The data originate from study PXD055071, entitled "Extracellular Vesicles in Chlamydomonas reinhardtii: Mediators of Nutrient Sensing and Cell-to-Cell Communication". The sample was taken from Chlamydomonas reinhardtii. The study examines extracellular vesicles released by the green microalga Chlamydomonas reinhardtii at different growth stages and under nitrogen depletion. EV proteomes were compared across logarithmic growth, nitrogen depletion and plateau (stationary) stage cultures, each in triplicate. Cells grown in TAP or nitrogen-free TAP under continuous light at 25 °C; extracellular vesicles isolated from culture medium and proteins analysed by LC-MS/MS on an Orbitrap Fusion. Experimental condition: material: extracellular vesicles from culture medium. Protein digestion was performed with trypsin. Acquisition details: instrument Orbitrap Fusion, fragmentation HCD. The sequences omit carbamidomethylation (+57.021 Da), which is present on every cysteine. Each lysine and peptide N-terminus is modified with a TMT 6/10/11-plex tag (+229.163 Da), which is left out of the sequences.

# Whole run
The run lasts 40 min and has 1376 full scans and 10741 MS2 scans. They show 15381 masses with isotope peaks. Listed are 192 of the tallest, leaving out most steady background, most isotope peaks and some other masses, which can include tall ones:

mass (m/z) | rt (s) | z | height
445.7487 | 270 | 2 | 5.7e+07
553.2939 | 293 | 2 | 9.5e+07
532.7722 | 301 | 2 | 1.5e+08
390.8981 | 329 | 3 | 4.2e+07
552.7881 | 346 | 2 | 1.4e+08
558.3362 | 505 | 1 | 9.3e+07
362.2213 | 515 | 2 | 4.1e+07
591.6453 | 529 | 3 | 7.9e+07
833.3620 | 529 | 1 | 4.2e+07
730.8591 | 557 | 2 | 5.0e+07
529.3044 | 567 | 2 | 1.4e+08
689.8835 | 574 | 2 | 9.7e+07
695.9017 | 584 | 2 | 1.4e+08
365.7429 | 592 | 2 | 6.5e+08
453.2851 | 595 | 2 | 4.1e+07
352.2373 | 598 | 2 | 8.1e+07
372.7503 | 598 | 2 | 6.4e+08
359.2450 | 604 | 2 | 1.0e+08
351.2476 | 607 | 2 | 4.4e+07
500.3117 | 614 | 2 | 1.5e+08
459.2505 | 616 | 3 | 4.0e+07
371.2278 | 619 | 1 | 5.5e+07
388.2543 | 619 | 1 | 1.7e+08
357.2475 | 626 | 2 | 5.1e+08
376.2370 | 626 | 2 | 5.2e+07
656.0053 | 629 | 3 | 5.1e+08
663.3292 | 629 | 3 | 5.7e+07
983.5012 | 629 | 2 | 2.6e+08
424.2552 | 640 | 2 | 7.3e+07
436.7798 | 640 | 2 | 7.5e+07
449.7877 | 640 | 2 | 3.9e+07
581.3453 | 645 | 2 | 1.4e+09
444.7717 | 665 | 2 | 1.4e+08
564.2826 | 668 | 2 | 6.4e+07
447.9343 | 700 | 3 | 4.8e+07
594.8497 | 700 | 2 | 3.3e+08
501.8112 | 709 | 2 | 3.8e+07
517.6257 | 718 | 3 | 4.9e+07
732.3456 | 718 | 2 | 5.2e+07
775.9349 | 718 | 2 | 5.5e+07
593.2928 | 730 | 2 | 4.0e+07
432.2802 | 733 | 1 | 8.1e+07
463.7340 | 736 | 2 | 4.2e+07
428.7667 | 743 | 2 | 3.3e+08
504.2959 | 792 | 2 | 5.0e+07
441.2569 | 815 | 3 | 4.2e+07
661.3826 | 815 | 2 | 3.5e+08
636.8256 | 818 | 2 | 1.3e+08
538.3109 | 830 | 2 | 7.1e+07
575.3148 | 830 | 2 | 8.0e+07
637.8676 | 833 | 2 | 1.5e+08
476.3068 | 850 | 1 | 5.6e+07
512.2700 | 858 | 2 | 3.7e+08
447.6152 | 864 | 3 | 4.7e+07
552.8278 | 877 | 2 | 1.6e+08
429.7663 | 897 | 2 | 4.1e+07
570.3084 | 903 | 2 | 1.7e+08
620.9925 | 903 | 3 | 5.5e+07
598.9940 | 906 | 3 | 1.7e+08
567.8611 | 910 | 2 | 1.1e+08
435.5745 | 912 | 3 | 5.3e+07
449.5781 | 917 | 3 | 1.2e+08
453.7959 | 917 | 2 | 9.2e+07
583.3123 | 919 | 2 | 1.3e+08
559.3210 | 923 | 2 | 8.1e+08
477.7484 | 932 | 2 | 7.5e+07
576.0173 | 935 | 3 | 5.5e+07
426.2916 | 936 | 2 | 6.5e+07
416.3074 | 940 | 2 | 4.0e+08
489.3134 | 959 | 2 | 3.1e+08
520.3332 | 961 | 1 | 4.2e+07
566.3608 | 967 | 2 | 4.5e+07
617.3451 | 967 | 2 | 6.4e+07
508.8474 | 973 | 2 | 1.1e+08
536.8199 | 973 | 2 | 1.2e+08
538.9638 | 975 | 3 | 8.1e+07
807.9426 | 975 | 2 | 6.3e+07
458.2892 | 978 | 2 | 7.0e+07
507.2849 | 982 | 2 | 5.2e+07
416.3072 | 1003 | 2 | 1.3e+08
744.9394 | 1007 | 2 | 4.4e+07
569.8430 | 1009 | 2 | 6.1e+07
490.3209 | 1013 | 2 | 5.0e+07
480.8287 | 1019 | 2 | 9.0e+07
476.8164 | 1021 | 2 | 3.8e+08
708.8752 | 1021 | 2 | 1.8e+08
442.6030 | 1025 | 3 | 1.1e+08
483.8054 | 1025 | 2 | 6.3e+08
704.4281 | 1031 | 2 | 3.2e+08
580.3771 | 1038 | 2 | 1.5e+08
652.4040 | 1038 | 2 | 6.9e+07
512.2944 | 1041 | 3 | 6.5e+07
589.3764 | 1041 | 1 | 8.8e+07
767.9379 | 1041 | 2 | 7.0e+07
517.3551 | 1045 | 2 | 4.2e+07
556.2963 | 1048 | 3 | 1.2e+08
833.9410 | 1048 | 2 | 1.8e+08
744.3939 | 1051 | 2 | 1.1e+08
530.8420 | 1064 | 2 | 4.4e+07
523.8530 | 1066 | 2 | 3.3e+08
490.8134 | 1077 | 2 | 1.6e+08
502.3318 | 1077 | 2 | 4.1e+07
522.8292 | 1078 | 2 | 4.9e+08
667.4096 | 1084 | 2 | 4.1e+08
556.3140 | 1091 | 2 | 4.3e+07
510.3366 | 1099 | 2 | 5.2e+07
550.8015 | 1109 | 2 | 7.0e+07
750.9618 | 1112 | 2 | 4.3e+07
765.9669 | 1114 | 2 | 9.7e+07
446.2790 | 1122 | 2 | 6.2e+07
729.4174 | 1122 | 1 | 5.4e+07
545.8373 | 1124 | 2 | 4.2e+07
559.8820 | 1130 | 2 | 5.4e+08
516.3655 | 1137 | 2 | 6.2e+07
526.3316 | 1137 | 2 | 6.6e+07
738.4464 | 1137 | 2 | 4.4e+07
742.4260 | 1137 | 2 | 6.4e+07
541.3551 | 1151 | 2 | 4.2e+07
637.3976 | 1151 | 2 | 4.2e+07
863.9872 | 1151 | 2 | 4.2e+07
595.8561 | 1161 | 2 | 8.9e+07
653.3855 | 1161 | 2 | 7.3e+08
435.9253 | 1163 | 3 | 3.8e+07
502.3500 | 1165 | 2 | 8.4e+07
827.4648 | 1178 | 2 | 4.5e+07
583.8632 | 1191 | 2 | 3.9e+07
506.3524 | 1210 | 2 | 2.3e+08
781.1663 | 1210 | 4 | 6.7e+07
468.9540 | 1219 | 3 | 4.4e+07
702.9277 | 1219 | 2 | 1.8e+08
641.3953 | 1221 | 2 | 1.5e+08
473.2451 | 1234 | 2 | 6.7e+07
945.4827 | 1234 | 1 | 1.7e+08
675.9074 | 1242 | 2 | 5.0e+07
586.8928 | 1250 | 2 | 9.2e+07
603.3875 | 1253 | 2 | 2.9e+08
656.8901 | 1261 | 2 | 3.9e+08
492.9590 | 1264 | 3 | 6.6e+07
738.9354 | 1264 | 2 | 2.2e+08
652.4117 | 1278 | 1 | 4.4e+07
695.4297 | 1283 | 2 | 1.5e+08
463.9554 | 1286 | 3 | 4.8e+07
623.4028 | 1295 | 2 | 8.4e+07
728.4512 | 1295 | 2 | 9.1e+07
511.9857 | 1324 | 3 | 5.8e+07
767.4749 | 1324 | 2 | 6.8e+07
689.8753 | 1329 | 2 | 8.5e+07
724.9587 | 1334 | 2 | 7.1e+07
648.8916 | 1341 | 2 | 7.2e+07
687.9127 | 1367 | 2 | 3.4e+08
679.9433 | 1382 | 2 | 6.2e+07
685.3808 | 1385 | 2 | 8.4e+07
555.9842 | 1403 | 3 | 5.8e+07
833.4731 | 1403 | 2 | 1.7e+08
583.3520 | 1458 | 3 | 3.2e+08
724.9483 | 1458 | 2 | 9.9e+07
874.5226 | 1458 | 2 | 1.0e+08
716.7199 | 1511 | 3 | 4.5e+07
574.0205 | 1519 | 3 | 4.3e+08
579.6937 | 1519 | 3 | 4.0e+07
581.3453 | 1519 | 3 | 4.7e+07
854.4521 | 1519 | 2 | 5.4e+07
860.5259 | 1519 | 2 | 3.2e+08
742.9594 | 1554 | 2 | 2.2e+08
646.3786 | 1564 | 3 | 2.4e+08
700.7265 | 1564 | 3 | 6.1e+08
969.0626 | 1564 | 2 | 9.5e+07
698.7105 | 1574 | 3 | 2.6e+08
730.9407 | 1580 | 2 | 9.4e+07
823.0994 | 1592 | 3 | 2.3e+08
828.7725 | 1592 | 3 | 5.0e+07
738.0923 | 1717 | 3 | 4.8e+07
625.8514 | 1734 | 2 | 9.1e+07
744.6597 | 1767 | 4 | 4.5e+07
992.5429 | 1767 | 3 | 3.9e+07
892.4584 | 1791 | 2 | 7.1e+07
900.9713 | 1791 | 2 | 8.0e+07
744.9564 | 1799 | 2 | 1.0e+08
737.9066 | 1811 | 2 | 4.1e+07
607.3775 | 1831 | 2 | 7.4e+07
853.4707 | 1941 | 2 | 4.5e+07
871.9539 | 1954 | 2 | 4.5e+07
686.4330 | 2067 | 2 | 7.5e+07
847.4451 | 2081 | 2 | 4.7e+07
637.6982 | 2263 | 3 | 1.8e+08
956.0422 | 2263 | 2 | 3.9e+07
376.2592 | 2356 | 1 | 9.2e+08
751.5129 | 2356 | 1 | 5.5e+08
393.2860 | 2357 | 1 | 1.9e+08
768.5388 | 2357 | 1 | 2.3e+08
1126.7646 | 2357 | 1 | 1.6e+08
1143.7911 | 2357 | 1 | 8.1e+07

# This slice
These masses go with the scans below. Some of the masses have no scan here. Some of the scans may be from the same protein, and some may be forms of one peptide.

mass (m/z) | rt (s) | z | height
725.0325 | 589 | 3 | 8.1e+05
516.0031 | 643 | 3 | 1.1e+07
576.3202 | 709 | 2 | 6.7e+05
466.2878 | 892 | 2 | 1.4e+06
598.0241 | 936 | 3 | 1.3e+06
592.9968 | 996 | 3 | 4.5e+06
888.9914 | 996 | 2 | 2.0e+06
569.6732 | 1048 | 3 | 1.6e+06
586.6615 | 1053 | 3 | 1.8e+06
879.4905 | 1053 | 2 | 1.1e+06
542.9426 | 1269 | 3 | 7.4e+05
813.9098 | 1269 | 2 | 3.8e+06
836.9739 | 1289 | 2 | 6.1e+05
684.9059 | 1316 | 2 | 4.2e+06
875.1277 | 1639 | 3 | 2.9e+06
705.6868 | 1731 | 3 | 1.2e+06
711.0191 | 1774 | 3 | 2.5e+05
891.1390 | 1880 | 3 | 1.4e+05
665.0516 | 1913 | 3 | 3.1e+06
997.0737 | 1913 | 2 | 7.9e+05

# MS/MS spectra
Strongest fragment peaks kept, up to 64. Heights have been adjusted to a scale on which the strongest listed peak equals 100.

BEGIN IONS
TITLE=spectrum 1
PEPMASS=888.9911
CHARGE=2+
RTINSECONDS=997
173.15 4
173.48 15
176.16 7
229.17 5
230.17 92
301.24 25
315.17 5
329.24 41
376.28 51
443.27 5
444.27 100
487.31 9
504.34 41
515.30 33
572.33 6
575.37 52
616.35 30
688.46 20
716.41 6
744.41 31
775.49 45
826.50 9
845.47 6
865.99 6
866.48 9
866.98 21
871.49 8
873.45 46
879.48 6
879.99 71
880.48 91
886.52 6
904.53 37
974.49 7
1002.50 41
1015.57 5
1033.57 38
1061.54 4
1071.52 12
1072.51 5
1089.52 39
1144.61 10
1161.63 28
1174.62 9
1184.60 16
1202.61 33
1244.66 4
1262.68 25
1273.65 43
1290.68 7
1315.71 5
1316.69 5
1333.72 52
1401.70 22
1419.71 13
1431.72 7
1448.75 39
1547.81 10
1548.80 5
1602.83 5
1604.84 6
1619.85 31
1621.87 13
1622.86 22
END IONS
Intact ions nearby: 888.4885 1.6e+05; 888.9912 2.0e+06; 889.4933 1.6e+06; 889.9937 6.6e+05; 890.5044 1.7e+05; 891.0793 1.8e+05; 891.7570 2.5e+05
Suggested sequence: VDATQEESLAQK - near certain
From: Protein disulfide-isomerase (PDI, O48949)
Explained peaks:
- 230.17: whole tag
- 301.24: a1
- 329.24: b1
- 376.28: y1
- 444.27: b2
- 487.31: a3
- 504.34: y2
- 515.30: b3
- 575.37: y3
- 616.35: b4
- 688.46: y4
- 716.41: a5
- 744.41: b5
- 775.49: y5
- 873.45: b6
- 879.99: precursor-H2O²⁺
- 880.48: precursor-NH3²⁺
- 886.52: y6-H2O
- 904.53: y6
- 1002.50: b7
- 1015.57: y7-H2O
- 1033.57: y7
- 1071.52: b8-H2O
- 1072.51: b8-NH3
- 1089.52: b8
- 1144.61: y8-NH3
- 1161.63: y8
- 1174.62: a9
- 1184.60: b9-H2O
- 1202.61: b9
- 1244.66: y9-H2O
- 1262.68: y9
- 1273.65: b10
- 1315.71: y10-H2O
- 1316.69: y10-NH3
- 1333.72: y10
- 1401.70: b11
- 1431.72: y11-NH3
- 1448.75: y11

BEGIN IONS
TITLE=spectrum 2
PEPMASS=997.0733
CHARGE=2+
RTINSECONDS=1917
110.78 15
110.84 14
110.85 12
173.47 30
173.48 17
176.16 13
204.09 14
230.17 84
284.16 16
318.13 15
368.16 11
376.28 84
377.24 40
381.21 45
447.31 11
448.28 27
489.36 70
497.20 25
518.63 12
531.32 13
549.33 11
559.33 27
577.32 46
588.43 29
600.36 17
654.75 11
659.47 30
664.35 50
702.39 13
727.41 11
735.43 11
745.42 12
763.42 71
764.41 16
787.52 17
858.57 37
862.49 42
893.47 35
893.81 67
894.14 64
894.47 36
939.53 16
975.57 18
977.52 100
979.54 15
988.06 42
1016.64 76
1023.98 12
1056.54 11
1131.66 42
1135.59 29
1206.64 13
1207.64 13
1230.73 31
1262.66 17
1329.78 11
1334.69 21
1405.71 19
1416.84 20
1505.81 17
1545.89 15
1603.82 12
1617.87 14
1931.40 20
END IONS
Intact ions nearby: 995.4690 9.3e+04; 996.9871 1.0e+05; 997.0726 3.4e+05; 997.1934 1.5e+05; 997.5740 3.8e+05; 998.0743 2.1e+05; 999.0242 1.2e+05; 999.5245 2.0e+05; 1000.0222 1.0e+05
Suggested sequence: FAESVVDGTAQAVLK - near certain
From: Protein disulfide-isomerase (PDI, O48949)
Explained peaks:
- 230.17: whole tag
- 376.28: y1
- 377.24: b1
- 448.28: b2
- 489.36: y2
- 549.33: a3
- 577.32: b3
- 588.43: y3
- 659.47: y4
- 664.35: b4
- 735.43: a5
- 745.42: b5-H2O
- 763.42: b5
- 787.52: y5
- 858.57: y6
- 862.49: b6
- 977.52: b7
- 988.06: precursor-H2O²⁺
- 1016.64: y8
- 1131.66: y9
- 1135.59: b9
- 1206.64: b10
- 1207.64: b10 13C
- 1230.73: y10
- 1329.78: y11
- 1334.69: b11
- 1405.71: b12
- 1416.84: y12
- 1545.89: y13
- 1617.87: b14

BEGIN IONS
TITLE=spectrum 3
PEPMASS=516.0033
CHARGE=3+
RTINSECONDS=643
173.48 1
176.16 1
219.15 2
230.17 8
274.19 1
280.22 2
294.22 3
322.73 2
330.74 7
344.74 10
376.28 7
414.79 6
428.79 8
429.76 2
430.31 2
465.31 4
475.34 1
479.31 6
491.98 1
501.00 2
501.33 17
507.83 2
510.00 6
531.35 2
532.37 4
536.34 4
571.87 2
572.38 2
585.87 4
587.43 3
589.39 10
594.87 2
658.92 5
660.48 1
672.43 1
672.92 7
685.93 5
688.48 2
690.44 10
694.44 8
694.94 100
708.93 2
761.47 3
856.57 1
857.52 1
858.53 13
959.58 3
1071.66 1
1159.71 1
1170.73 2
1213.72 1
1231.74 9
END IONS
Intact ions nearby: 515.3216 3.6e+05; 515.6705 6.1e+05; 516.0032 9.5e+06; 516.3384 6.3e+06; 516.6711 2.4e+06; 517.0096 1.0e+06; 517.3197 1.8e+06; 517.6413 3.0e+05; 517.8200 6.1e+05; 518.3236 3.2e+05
Suggested sequence: KTPATGGVK - near certain
From: Histone H3 type 3 (ch3-IV, P50564) (or a close relative)
Explained peaks:
- 230.17: whole tag
- 294.22: b1²⁺
- 344.74: b2²⁺
- 376.28: y1
- 428.79: b4²⁺
- 475.34: y2
- 479.31: b5²⁺
- 507.83: b6²⁺
- 510.00: precursor-H2O³⁺
- 532.37: y3
- 536.34: b7²⁺
- 585.87: b8²⁺
- 587.43: b1
- 589.39: y4
- 660.48: a2
- 672.43: y5-H2O
- 688.48: b2
- 690.44: y5
- 761.47: y6
- 856.57: b4
- 858.53: y7
- 959.58: y8
- 1071.66: b7
- 1170.73: b8

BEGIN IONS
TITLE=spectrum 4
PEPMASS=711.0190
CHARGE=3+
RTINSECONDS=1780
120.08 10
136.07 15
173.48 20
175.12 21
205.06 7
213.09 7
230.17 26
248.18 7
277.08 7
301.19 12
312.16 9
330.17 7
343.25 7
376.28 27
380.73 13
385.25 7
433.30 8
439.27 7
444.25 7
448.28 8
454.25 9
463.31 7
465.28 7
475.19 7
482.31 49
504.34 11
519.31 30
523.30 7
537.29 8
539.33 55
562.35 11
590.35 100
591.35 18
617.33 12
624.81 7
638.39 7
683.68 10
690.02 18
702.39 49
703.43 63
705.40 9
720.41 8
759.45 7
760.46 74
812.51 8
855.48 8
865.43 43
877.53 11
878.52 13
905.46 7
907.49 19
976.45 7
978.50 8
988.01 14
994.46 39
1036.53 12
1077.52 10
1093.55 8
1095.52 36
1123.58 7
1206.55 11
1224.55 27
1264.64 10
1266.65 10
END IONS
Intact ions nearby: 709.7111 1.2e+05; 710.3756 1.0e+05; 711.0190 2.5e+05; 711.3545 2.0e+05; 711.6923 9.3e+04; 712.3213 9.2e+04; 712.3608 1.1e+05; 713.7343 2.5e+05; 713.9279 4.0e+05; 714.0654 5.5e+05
Suggested sequence: FAAALGM(+15.99)ETEM(+31.99)YGPPLR - very likely
From: SAM domain-containing protein (CHLRE_16g687966v5, A0A2K3CW66)
Explained peaks:
- 120.08: Imm-F
- 136.07: Imm-Y
- 175.12: y1
- 205.06: int GM(+15.99)
- 230.17: whole tag
- 277.08: int M(+15.99)E
- 385.25: y3
- 448.28: b2
- 465.28: y4-NH3
- 482.31: y4
- 519.31: b3
- 539.33: y5
- 590.35: b4
- 702.39: y6
- 703.43: b5
- 760.46: b6
- 865.43: y7
- 907.49: b7
- 976.45: y8-H2O
- 994.46: y8
- 1036.53: b8
- 1095.52: y9
- 1206.55: y10-H2O
- 1224.55: y10

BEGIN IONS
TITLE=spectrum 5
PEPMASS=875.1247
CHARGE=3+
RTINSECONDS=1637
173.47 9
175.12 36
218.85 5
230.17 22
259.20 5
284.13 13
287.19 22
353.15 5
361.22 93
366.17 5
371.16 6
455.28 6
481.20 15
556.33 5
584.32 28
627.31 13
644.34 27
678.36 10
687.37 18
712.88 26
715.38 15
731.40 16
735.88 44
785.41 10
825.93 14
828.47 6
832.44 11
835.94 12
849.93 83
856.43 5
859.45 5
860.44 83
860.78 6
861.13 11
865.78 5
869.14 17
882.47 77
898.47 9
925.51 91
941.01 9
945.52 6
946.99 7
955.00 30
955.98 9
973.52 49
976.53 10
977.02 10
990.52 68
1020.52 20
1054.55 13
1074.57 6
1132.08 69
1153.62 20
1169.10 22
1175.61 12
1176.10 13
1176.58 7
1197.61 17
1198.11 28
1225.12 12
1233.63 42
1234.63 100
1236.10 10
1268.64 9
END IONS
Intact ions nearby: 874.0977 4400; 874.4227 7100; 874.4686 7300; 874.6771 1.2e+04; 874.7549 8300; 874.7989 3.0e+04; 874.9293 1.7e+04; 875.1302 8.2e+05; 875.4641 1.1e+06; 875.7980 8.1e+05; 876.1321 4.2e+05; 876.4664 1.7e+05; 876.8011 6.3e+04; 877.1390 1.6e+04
Suggested sequence: GPAEFELPERDVEPLAPADSVR - near certain
From: SAM domain-containing protein (CHLRE_16g687966v5, A0A2K3CW66)
Explained peaks:
- 175.12: y1
- 230.17: whole tag
- 259.20: a1
- 284.13: int PAD
- 287.19: b1
- 361.22: y3
- 371.16: int PADS
- 455.28: b3
- 556.33: a4
- 584.32: b4
- 627.31: y6-NH3
- 644.34: y6
- 678.36: b10²⁺
- 712.88: y13²⁺
- 715.38: y7
- 731.40: b5
- 735.88: b11²⁺
- 785.41: b12²⁺
- 825.93: y15²⁺
- 828.47: y8
- 832.44: a6
- 849.93: b13²⁺
- 860.44: b6
- 882.47: y16²⁺
- 898.47: b14²⁺
- 925.51: y9
- 946.99: y17²⁺
- 955.00: b15²⁺
- 973.52: b7
- 990.52: b16²⁺
- 1020.52: y18²⁺
- 1054.55: y10
- 1074.57: b18²⁺
- 1132.08: b19²⁺
- 1153.62: y11
- 1169.10: y21²⁺
- 1225.12: b21²⁺
- 1268.64: y12

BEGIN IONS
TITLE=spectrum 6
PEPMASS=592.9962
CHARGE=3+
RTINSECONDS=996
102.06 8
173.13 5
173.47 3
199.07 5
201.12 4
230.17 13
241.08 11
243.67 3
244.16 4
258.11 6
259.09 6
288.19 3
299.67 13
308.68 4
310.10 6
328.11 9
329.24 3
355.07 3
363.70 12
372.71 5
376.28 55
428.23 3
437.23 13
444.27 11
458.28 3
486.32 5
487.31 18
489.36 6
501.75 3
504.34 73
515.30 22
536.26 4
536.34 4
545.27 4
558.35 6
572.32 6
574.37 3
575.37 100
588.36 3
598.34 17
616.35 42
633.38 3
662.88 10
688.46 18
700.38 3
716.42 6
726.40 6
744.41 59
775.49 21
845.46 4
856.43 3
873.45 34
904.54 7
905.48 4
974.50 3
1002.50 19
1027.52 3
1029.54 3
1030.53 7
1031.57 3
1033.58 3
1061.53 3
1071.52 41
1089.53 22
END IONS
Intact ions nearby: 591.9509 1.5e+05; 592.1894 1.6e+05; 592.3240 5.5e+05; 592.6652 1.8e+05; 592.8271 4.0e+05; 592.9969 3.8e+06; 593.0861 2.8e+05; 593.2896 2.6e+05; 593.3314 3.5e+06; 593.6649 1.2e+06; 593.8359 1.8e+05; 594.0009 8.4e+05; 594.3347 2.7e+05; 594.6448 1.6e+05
The same neutral mass as scan 1, in a different charge state and at about the same time. Recurring here: scan 1's b8, y1, y2, y3, y4, y5, y6 and y7.
Suggested sequence: VDATQEESLAQK - near certain
From: Protein disulfide-isomerase (PDI, O48949)
Explained peaks:
- 102.06: Imm-E
- 173.13: int SL-CO
- 201.12: int SL
- 230.17: whole tag
- 241.08: int EE-H2O
- 244.16: y2-NH3²⁺
- 258.11: int QE
- 259.09: int EE
- 288.19: y3²⁺
- 329.24: b1
- 376.28: y1
- 444.27: b2
- 486.32: y2-H2O
- 487.31: a3
- 504.34: y2
- 515.30: b3
- 558.35: y3-NH3
- 575.37: y3
- 588.36: a4
- 598.34: b4-H2O
- 616.35: b4
- 688.46: y4
- 716.42: a5
- 726.40: b5-H2O
- 744.41: b5
- 775.49: y5
- 845.46: a6
- 856.43: b6-NH3
- 873.45: b6
- 904.54: y6
- 974.50: a7
- 1002.50: b7
- 1033.58: y7
- 1061.53: a8
- 1071.52: b8-H2O
- 1089.53: b8

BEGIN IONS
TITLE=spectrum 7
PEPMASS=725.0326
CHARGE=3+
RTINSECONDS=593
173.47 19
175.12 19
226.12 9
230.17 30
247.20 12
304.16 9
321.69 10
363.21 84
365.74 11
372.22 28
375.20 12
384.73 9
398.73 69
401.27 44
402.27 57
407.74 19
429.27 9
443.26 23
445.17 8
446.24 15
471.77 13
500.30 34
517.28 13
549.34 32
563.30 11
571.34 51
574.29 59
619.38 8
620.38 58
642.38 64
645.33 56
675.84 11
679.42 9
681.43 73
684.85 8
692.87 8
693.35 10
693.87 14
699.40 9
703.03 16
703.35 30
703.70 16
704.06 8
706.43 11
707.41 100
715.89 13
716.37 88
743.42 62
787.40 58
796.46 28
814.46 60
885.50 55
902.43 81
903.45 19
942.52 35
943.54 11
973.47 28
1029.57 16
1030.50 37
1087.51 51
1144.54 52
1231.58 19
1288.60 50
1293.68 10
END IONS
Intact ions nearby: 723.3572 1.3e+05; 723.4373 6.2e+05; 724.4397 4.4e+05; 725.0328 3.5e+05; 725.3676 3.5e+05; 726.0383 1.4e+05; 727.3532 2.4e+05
Suggested sequence: QAAAATAAGSGGGADAAAGAAAER - near certain
From: 3-oxo-5-alpha-steroid 4-dehydrogenase C-terminal domain-containing protein (CHLRE_14g627950v5, A0A2K3CYJ0)
Explained peaks:
- 175.12: y1
- 230.17: whole tag
- 304.16: y2
- 375.20: y3
- 401.27: a2
- 429.27: b2
- 446.24: y4
- 500.30: b3
- 517.28: y5
- 571.34: b4
- 574.29: y6
- 642.38: b5
- 645.33: y7
- 716.37: y8
- 743.42: b6
- 787.40: y9
- 796.46: b7-H2O
- 814.46: b7
- 885.50: b8
- 902.43: y10
- 942.52: b9
- 973.47: y11
- 1029.57: b10
- 1030.50: y12
- 1087.51: y13
- 1144.54: y14
- 1231.58: y15
- 1288.60: y16

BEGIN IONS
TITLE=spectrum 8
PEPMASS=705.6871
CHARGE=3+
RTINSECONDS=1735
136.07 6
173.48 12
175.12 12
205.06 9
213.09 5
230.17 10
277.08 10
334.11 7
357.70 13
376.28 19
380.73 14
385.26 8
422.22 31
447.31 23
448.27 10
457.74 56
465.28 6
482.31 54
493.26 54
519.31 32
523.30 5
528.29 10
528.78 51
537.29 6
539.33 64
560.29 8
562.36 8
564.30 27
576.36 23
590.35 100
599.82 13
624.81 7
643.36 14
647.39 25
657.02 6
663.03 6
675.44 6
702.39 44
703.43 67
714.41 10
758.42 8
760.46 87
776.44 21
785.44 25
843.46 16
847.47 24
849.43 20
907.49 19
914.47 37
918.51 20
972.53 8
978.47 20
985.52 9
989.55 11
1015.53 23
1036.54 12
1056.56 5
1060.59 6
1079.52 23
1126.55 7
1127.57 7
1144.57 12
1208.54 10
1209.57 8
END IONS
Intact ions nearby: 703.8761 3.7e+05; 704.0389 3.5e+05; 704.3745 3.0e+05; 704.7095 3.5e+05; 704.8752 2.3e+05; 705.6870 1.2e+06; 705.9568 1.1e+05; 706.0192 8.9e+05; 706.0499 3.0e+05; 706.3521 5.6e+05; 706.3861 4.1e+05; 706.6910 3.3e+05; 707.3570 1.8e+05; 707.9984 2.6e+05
Against scan 4, this peptide measures about 16.00 Da lighter. Recurring here: that scan's b6, b7, b8, y1, y3, y4, y5 and y6. Shifted by that mass: that scan's y7 to 849.43, y8 to 978.47, y9 to 1079.52.
Suggested sequence: FAAALGM(+15.99)ETEM(+15.99)YGPPLR - near certain
From: SAM domain-containing protein (CHLRE_16g687966v5, A0A2K3CW66)
Explained peaks:
- 136.07: Imm-Y
- 175.12: y1
- 205.06: int GM(+15.99)
- 230.17: whole tag
- 277.08: int M(+15.99)E
- 334.11: int GM(+15.99)E
- 385.26: y3
- 465.28: y4-NH3
- 482.31: y4
- 519.31: b3
- 539.33: y5
- 562.36: a4
- 590.35: b4
- 675.44: a5
- 702.39: y6
- 703.43: b5
- 760.46: b6
- 785.44: y7-CH4SO
- 849.43: y7
- 907.49: b7
- 914.47: y8-CH4SO
- 972.53: b8-CH4SO
- 978.47: y8
- 1015.53: y9-CH4SO
- 1036.54: b8
- 1079.52: y9
- 1144.57: y10-CH4SO

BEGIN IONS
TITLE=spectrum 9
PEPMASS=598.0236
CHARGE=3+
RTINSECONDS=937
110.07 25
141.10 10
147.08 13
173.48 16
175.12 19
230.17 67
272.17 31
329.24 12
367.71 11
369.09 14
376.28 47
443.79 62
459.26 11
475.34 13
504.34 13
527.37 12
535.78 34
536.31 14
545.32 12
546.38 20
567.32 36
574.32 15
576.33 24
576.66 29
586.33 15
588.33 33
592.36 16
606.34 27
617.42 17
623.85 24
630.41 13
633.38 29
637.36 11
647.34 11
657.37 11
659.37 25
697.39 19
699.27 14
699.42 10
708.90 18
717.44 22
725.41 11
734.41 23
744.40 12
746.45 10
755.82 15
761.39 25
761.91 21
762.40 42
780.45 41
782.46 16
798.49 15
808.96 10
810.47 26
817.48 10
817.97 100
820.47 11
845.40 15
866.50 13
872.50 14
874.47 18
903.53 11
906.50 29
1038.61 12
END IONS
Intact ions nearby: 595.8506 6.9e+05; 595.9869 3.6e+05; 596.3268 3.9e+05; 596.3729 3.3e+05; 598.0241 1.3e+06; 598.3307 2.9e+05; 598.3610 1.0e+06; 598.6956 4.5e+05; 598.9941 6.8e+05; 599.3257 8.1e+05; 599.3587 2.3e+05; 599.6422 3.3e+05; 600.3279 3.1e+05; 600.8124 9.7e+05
Suggested sequence: LKADCEAAVK - very likely
From: Ketoreductase domain-containing protein (CHLRE_07g315750v5, A8I6B9)
Explained peaks:
- 230.17: whole tag
- 376.28: y1
- 443.79: b4²⁺
- 475.34: y2
- 546.38: y3
- 588.33: b6²⁺
- 617.42: y4
- 623.85: b7²⁺
- 659.37: b8²⁺
- 708.90: b9²⁺
- 725.41: y9²⁺
- 906.50: y6

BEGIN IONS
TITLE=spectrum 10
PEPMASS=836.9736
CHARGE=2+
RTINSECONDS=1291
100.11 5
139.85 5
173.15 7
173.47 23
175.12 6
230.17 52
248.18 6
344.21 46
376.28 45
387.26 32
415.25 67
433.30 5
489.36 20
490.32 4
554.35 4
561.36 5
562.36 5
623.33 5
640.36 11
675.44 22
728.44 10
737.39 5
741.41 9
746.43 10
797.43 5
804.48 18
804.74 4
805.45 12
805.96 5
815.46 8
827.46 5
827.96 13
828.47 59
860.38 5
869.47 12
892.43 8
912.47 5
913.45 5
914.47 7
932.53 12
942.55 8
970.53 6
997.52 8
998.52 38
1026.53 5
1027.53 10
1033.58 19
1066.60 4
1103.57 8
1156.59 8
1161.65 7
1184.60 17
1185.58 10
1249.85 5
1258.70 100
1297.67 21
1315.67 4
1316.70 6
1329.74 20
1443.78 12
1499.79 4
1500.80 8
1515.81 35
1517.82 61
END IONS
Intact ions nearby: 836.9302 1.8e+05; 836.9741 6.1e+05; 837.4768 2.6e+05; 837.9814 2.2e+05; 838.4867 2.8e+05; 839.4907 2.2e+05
Suggested sequence: NAPQTQEWLK - near certain
From: SAM domain-containing protein (CHLRE_16g687966v5, A0A2K3CW66)
Explained peaks:
- 230.17: whole tag
- 344.21: b1
- 376.28: y1
- 387.26: a2
- 415.25: b2
- 489.36: y2
- 623.33: b4-NH3
- 640.36: b4
- 675.44: y3
- 741.41: b5
- 804.48: y4
- 827.96: precursor-H2O²⁺
- 828.47: precursor-NH3²⁺
- 869.47: b6
- 932.53: y5
- 998.52: b7
- 1033.58: y6
- 1156.59: a8
- 1161.65: y7
- 1184.60: b8
- 1258.70: y8
- 1297.67: b9
- 1329.74: y9

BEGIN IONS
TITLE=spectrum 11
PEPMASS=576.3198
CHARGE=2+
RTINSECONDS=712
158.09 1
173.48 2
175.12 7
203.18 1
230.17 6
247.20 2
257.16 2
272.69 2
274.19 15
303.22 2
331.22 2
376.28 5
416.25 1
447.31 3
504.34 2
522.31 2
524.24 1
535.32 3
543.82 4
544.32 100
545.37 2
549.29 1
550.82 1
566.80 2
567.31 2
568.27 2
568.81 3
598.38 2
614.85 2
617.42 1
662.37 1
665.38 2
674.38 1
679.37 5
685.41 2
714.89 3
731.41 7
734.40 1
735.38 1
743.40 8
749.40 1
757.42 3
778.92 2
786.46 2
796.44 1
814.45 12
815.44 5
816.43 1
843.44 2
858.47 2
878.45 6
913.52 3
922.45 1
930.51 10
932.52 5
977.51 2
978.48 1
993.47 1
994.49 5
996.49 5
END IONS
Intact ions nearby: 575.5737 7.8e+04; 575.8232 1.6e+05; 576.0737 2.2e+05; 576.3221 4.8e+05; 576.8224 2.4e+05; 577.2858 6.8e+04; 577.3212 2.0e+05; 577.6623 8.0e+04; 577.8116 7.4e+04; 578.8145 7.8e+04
Suggested sequence: TM(+15.99)ALSEVR - near certain
From: Uncharacterized protein (CHLRE_16g649350v5, A0A2K3CST8)
Explained peaks:
- 158.09: y1-NH3
- 175.12: y1
- 230.17: whole tag
- 257.16: y2-NH3
- 274.19: y2
- 303.22: a1
- 331.22: b1
- 544.32: precursor-CH4SO²⁺
- 549.29: b3
- 567.31: precursor-H2O²⁺
- 598.38: b4-CH4SO
- 662.37: b4
- 674.38: y6
- 731.41: b5-H2O
- 749.40: b5
- 757.42: y7-CH4SO
- 814.45: b6-CH4SO
- 878.45: b6
- 913.52: b7-CH4SO
- 977.51: b7

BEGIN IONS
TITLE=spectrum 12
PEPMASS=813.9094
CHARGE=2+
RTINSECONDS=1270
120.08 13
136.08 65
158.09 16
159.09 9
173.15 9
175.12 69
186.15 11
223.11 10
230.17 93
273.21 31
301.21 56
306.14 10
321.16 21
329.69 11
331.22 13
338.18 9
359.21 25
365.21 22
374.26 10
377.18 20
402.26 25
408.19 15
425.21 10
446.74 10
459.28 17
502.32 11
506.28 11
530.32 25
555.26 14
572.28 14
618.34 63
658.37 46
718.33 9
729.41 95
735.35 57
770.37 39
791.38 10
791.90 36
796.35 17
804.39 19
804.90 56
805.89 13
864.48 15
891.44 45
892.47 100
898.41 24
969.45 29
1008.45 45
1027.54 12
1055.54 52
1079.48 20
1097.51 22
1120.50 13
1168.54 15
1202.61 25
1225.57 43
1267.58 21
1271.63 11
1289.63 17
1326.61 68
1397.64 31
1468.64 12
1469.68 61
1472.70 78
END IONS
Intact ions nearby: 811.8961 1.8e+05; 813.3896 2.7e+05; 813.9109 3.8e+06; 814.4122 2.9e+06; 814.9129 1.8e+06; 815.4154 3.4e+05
Suggested sequence: ATGAQAYYFSYR - near certain
From: Autolysin (P31178)
Explained peaks:
- 120.08: Imm-F
- 136.08: Imm-Y
- 158.09: y1-NH3
- 175.12: y1
- 230.17: whole tag
- 273.21: a1
- 301.21: b1
- 321.16: y2-NH3
- 338.18: y2
- 374.26: a2
- 402.26: b2
- 408.19: y3-NH3
- 425.21: y3
- 459.28: b3
- 502.32: a4
- 530.32: b4
- 555.26: y4-NH3
- 572.28: y4
- 658.37: b5
- 718.33: y5-NH3
- 729.41: b6
- 735.35: y5
- 804.90: precursor-H2O²⁺
- 864.48: a7
- 892.47: b7
- 898.41: y6
- 969.45: y7
- 1027.54: a8
- 1055.54: b8
- 1097.51: y8
- 1168.54: y9
- 1202.61: b9
- 1225.57: y10
- 1271.63: b10-H2O
- 1326.61: y11

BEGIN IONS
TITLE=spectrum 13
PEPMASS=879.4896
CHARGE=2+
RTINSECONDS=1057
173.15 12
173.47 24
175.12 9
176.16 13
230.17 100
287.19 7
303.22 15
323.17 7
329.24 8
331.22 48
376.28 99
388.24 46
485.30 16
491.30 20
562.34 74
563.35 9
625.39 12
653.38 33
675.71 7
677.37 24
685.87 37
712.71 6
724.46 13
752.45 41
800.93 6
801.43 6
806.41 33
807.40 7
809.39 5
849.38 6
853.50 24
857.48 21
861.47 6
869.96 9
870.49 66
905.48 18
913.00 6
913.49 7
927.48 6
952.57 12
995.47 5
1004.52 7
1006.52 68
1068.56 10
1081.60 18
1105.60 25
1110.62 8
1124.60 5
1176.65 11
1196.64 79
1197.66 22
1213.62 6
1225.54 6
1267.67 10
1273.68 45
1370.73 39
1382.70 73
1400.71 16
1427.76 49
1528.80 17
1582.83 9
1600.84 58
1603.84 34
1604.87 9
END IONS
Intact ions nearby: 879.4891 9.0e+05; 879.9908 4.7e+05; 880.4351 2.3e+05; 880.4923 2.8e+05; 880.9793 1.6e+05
Suggested sequence: TGPPAVTVEDADK - near certain
From: Protein disulfide-isomerase (PDI, O48949)
Explained peaks:
- 230.17: whole tag
- 303.22: a1
- 323.17: int GPPA
- 331.22: b1
- 376.28: y1
- 388.24: b2
- 485.30: b3
- 491.30: y2
- 562.34: y3
- 625.39: a5
- 653.38: b5
- 677.37: y4
- 685.87: y11²⁺
- 724.46: a6
- 752.45: b6
- 806.41: y5
- 853.50: b7
- 870.49: precursor-H2O²⁺
- 905.48: y6
- 952.57: b8
- 1006.52: y7
- 1081.60: b9
- 1105.60: y8
- 1176.65: y9
- 1196.64: b10
- 1267.67: b11
- 1273.68: y10
- 1370.73: y11
- 1382.70: b12
- 1427.76: y12

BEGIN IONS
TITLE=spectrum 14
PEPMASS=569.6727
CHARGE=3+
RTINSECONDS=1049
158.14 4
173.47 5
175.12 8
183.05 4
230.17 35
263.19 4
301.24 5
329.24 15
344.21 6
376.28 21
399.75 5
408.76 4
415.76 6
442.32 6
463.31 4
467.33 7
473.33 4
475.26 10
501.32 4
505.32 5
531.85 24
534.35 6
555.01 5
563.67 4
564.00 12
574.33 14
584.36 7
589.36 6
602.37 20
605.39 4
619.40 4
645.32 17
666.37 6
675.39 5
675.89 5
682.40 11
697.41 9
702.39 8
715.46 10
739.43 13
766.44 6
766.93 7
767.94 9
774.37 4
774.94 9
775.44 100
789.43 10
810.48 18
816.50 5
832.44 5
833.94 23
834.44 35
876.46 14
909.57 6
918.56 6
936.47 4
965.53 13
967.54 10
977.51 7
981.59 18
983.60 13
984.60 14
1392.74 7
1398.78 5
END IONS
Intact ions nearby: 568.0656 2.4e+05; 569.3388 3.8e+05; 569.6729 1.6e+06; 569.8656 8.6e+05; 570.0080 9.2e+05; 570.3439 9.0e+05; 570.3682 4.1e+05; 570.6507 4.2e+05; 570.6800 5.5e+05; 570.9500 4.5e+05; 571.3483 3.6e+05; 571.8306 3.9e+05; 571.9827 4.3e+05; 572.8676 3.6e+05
Suggested sequence: NWDETVKK - near certain
From: Protein disulfide-isomerase (PDI, O48949)
Explained peaks:
- 230.17: whole tag
- 344.21: b1
- 376.28: y1
- 467.33: y4²⁺
- 531.85: y5²⁺
- 563.67: precursor-H2O³⁺
- 564.00: precursor-NH3³⁺
- 589.36: y6²⁺
- 645.32: b3
- 666.37: b7²⁺
- 682.40: y7²⁺
- 774.37: b4

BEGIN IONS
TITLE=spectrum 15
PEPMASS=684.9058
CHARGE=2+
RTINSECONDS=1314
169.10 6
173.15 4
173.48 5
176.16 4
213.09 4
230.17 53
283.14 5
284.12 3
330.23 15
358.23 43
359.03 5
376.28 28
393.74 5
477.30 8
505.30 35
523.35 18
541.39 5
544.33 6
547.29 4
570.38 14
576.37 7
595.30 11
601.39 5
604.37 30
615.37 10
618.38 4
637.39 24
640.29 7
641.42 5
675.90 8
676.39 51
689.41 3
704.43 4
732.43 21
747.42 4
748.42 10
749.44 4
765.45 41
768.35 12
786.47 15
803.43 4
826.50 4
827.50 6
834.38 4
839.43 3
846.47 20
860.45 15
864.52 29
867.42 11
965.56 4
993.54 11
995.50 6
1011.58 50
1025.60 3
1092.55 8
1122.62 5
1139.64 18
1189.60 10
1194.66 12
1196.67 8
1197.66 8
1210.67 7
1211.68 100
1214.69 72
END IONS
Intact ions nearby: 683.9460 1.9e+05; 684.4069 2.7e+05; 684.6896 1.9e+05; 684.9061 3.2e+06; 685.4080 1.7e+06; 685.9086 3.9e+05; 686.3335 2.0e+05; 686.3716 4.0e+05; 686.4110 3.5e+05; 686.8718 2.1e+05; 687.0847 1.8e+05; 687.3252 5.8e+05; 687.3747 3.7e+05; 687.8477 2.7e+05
Suggested sequence: QFVQNFK - near certain
From: Protochlorophyllide reductase, chloroplastic (PORA, Q39617)
Explained peaks:
- 230.17: whole tag
- 330.23: a1
- 358.23: b1
- 376.28: y1
- 477.30: a2
- 505.30: b2
- 523.35: y2
- 576.37: a3
- 604.37: b3
- 637.39: y3
- 675.90: precursor-H2O²⁺
- 676.39: precursor-NH3²⁺
- 704.43: a4
- 732.43: b4
- 748.42: y4-NH3
- 765.45: y4
- 846.47: b5
- 864.52: y5
- 993.54: b6
- 1011.58: y6

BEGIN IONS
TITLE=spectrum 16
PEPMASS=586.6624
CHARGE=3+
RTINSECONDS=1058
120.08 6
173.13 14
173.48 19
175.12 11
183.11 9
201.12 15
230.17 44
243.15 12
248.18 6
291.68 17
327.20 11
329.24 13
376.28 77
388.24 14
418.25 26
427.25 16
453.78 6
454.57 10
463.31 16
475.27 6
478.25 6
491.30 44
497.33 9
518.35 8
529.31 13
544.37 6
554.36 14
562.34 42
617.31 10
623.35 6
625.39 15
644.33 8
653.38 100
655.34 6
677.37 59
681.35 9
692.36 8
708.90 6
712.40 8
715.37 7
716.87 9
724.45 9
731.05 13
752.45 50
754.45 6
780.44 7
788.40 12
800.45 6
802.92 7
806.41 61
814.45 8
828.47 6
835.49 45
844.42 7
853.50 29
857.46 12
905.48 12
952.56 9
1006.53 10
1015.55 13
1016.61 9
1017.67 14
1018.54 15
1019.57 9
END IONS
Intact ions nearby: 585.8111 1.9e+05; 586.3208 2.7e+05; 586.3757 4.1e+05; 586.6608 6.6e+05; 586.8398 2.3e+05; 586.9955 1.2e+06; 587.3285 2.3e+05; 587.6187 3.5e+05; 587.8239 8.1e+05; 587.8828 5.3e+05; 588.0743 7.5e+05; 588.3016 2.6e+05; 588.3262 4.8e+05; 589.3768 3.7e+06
The same neutral mass as scan 13, at another charge and at about the same time. Recurring here: scan 13's b8, y1, y2, y3, y4, y5, y6 and y7.
Suggested sequence: TGPPAVTVEDADK - near certain
From: Protein disulfide-isomerase (PDI, O48949)
Explained peaks:
- 173.13: int VT-CO
- 183.11: int VT-H2O
- 201.12: int VT
- 230.17: whole tag
- 376.28: y1
- 388.24: b2
- 491.30: y2
- 562.34: y3
- 625.39: a5
- 653.38: b5
- 677.37: y4
- 724.45: a6
- 752.45: b6
- 788.40: y5-H2O
- 806.41: y5
- 835.49: b7-H2O
- 853.50: b7
- 905.48: y6
- 952.56: b8
- 1006.53: y7

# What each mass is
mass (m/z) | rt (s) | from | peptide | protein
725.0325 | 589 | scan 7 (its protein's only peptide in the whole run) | QAAAATAAGSGGGADAAAGAAAER | 3-oxo-5-alpha-steroid 4-dehydrogenase C-terminal domain-containing protein (A0A2K3CYJ0) (rests on one peptide)
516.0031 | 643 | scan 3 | KTPATGGVK | ch3-IV (or a close relative)
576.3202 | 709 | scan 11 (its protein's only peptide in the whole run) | TM(+15.99)ALSEVR | Uncharacterized protein (A0A2K3CST8) (rests on one peptide)
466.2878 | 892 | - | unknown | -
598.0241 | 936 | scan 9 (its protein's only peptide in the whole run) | LKADCEAAVK | Ketoreductase domain-containing protein (A8I6B9) (rests on one peptide)
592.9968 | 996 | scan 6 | VDATQEESLAQK | PDI
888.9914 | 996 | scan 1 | VDATQEESLAQK | PDI
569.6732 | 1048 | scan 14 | NWDETVKK | PDI
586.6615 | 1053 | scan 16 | TGPPAVTVEDADK | PDI
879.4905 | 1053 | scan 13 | TGPPAVTVEDADK | PDI
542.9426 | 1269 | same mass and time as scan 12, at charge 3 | ATGAQAYYFSYR | Autolysin (P31178)
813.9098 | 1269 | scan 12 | ATGAQAYYFSYR | Autolysin (P31178)
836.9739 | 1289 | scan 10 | NAPQTQEWLK | SAM domain-containing protein (A0A2K3CW66)
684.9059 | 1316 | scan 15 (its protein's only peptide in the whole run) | QFVQNFK | PORA (rests on one peptide)
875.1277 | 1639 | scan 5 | GPAEFELPERDVEPLAPADSVR | SAM domain-containing protein (A0A2K3CW66)
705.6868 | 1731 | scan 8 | FAAALGM(+15.99)ETEM(+15.99)YGPPLR | SAM domain-containing protein (A0A2K3CW66)
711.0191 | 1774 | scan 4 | FAAALGM(+15.99)ETEM(+31.99)YGPPLR | SAM domain-containing protein (A0A2K3CW66)
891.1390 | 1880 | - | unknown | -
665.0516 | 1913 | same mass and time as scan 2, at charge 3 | FAESVVDGTAQAVLK | PDI
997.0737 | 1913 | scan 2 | FAESVVDGTAQAVLK | PDI

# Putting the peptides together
- Scans 1, 2, 6, 13, 14 and 16: 4 peptides of Protein disulfide-isomerase (PDI, O48949). These scans cover residues 58-65, 107-118, 156-168 and 368-382 of its 532 residues.
- Scans 4, 5, 8 and 10: 3 peptides of SAM domain-containing protein (CHLRE_16g687966v5, A0A2K3CW66). These scans cover residues 643-659, 738-759 and 1272-1281 of its 1307 residues.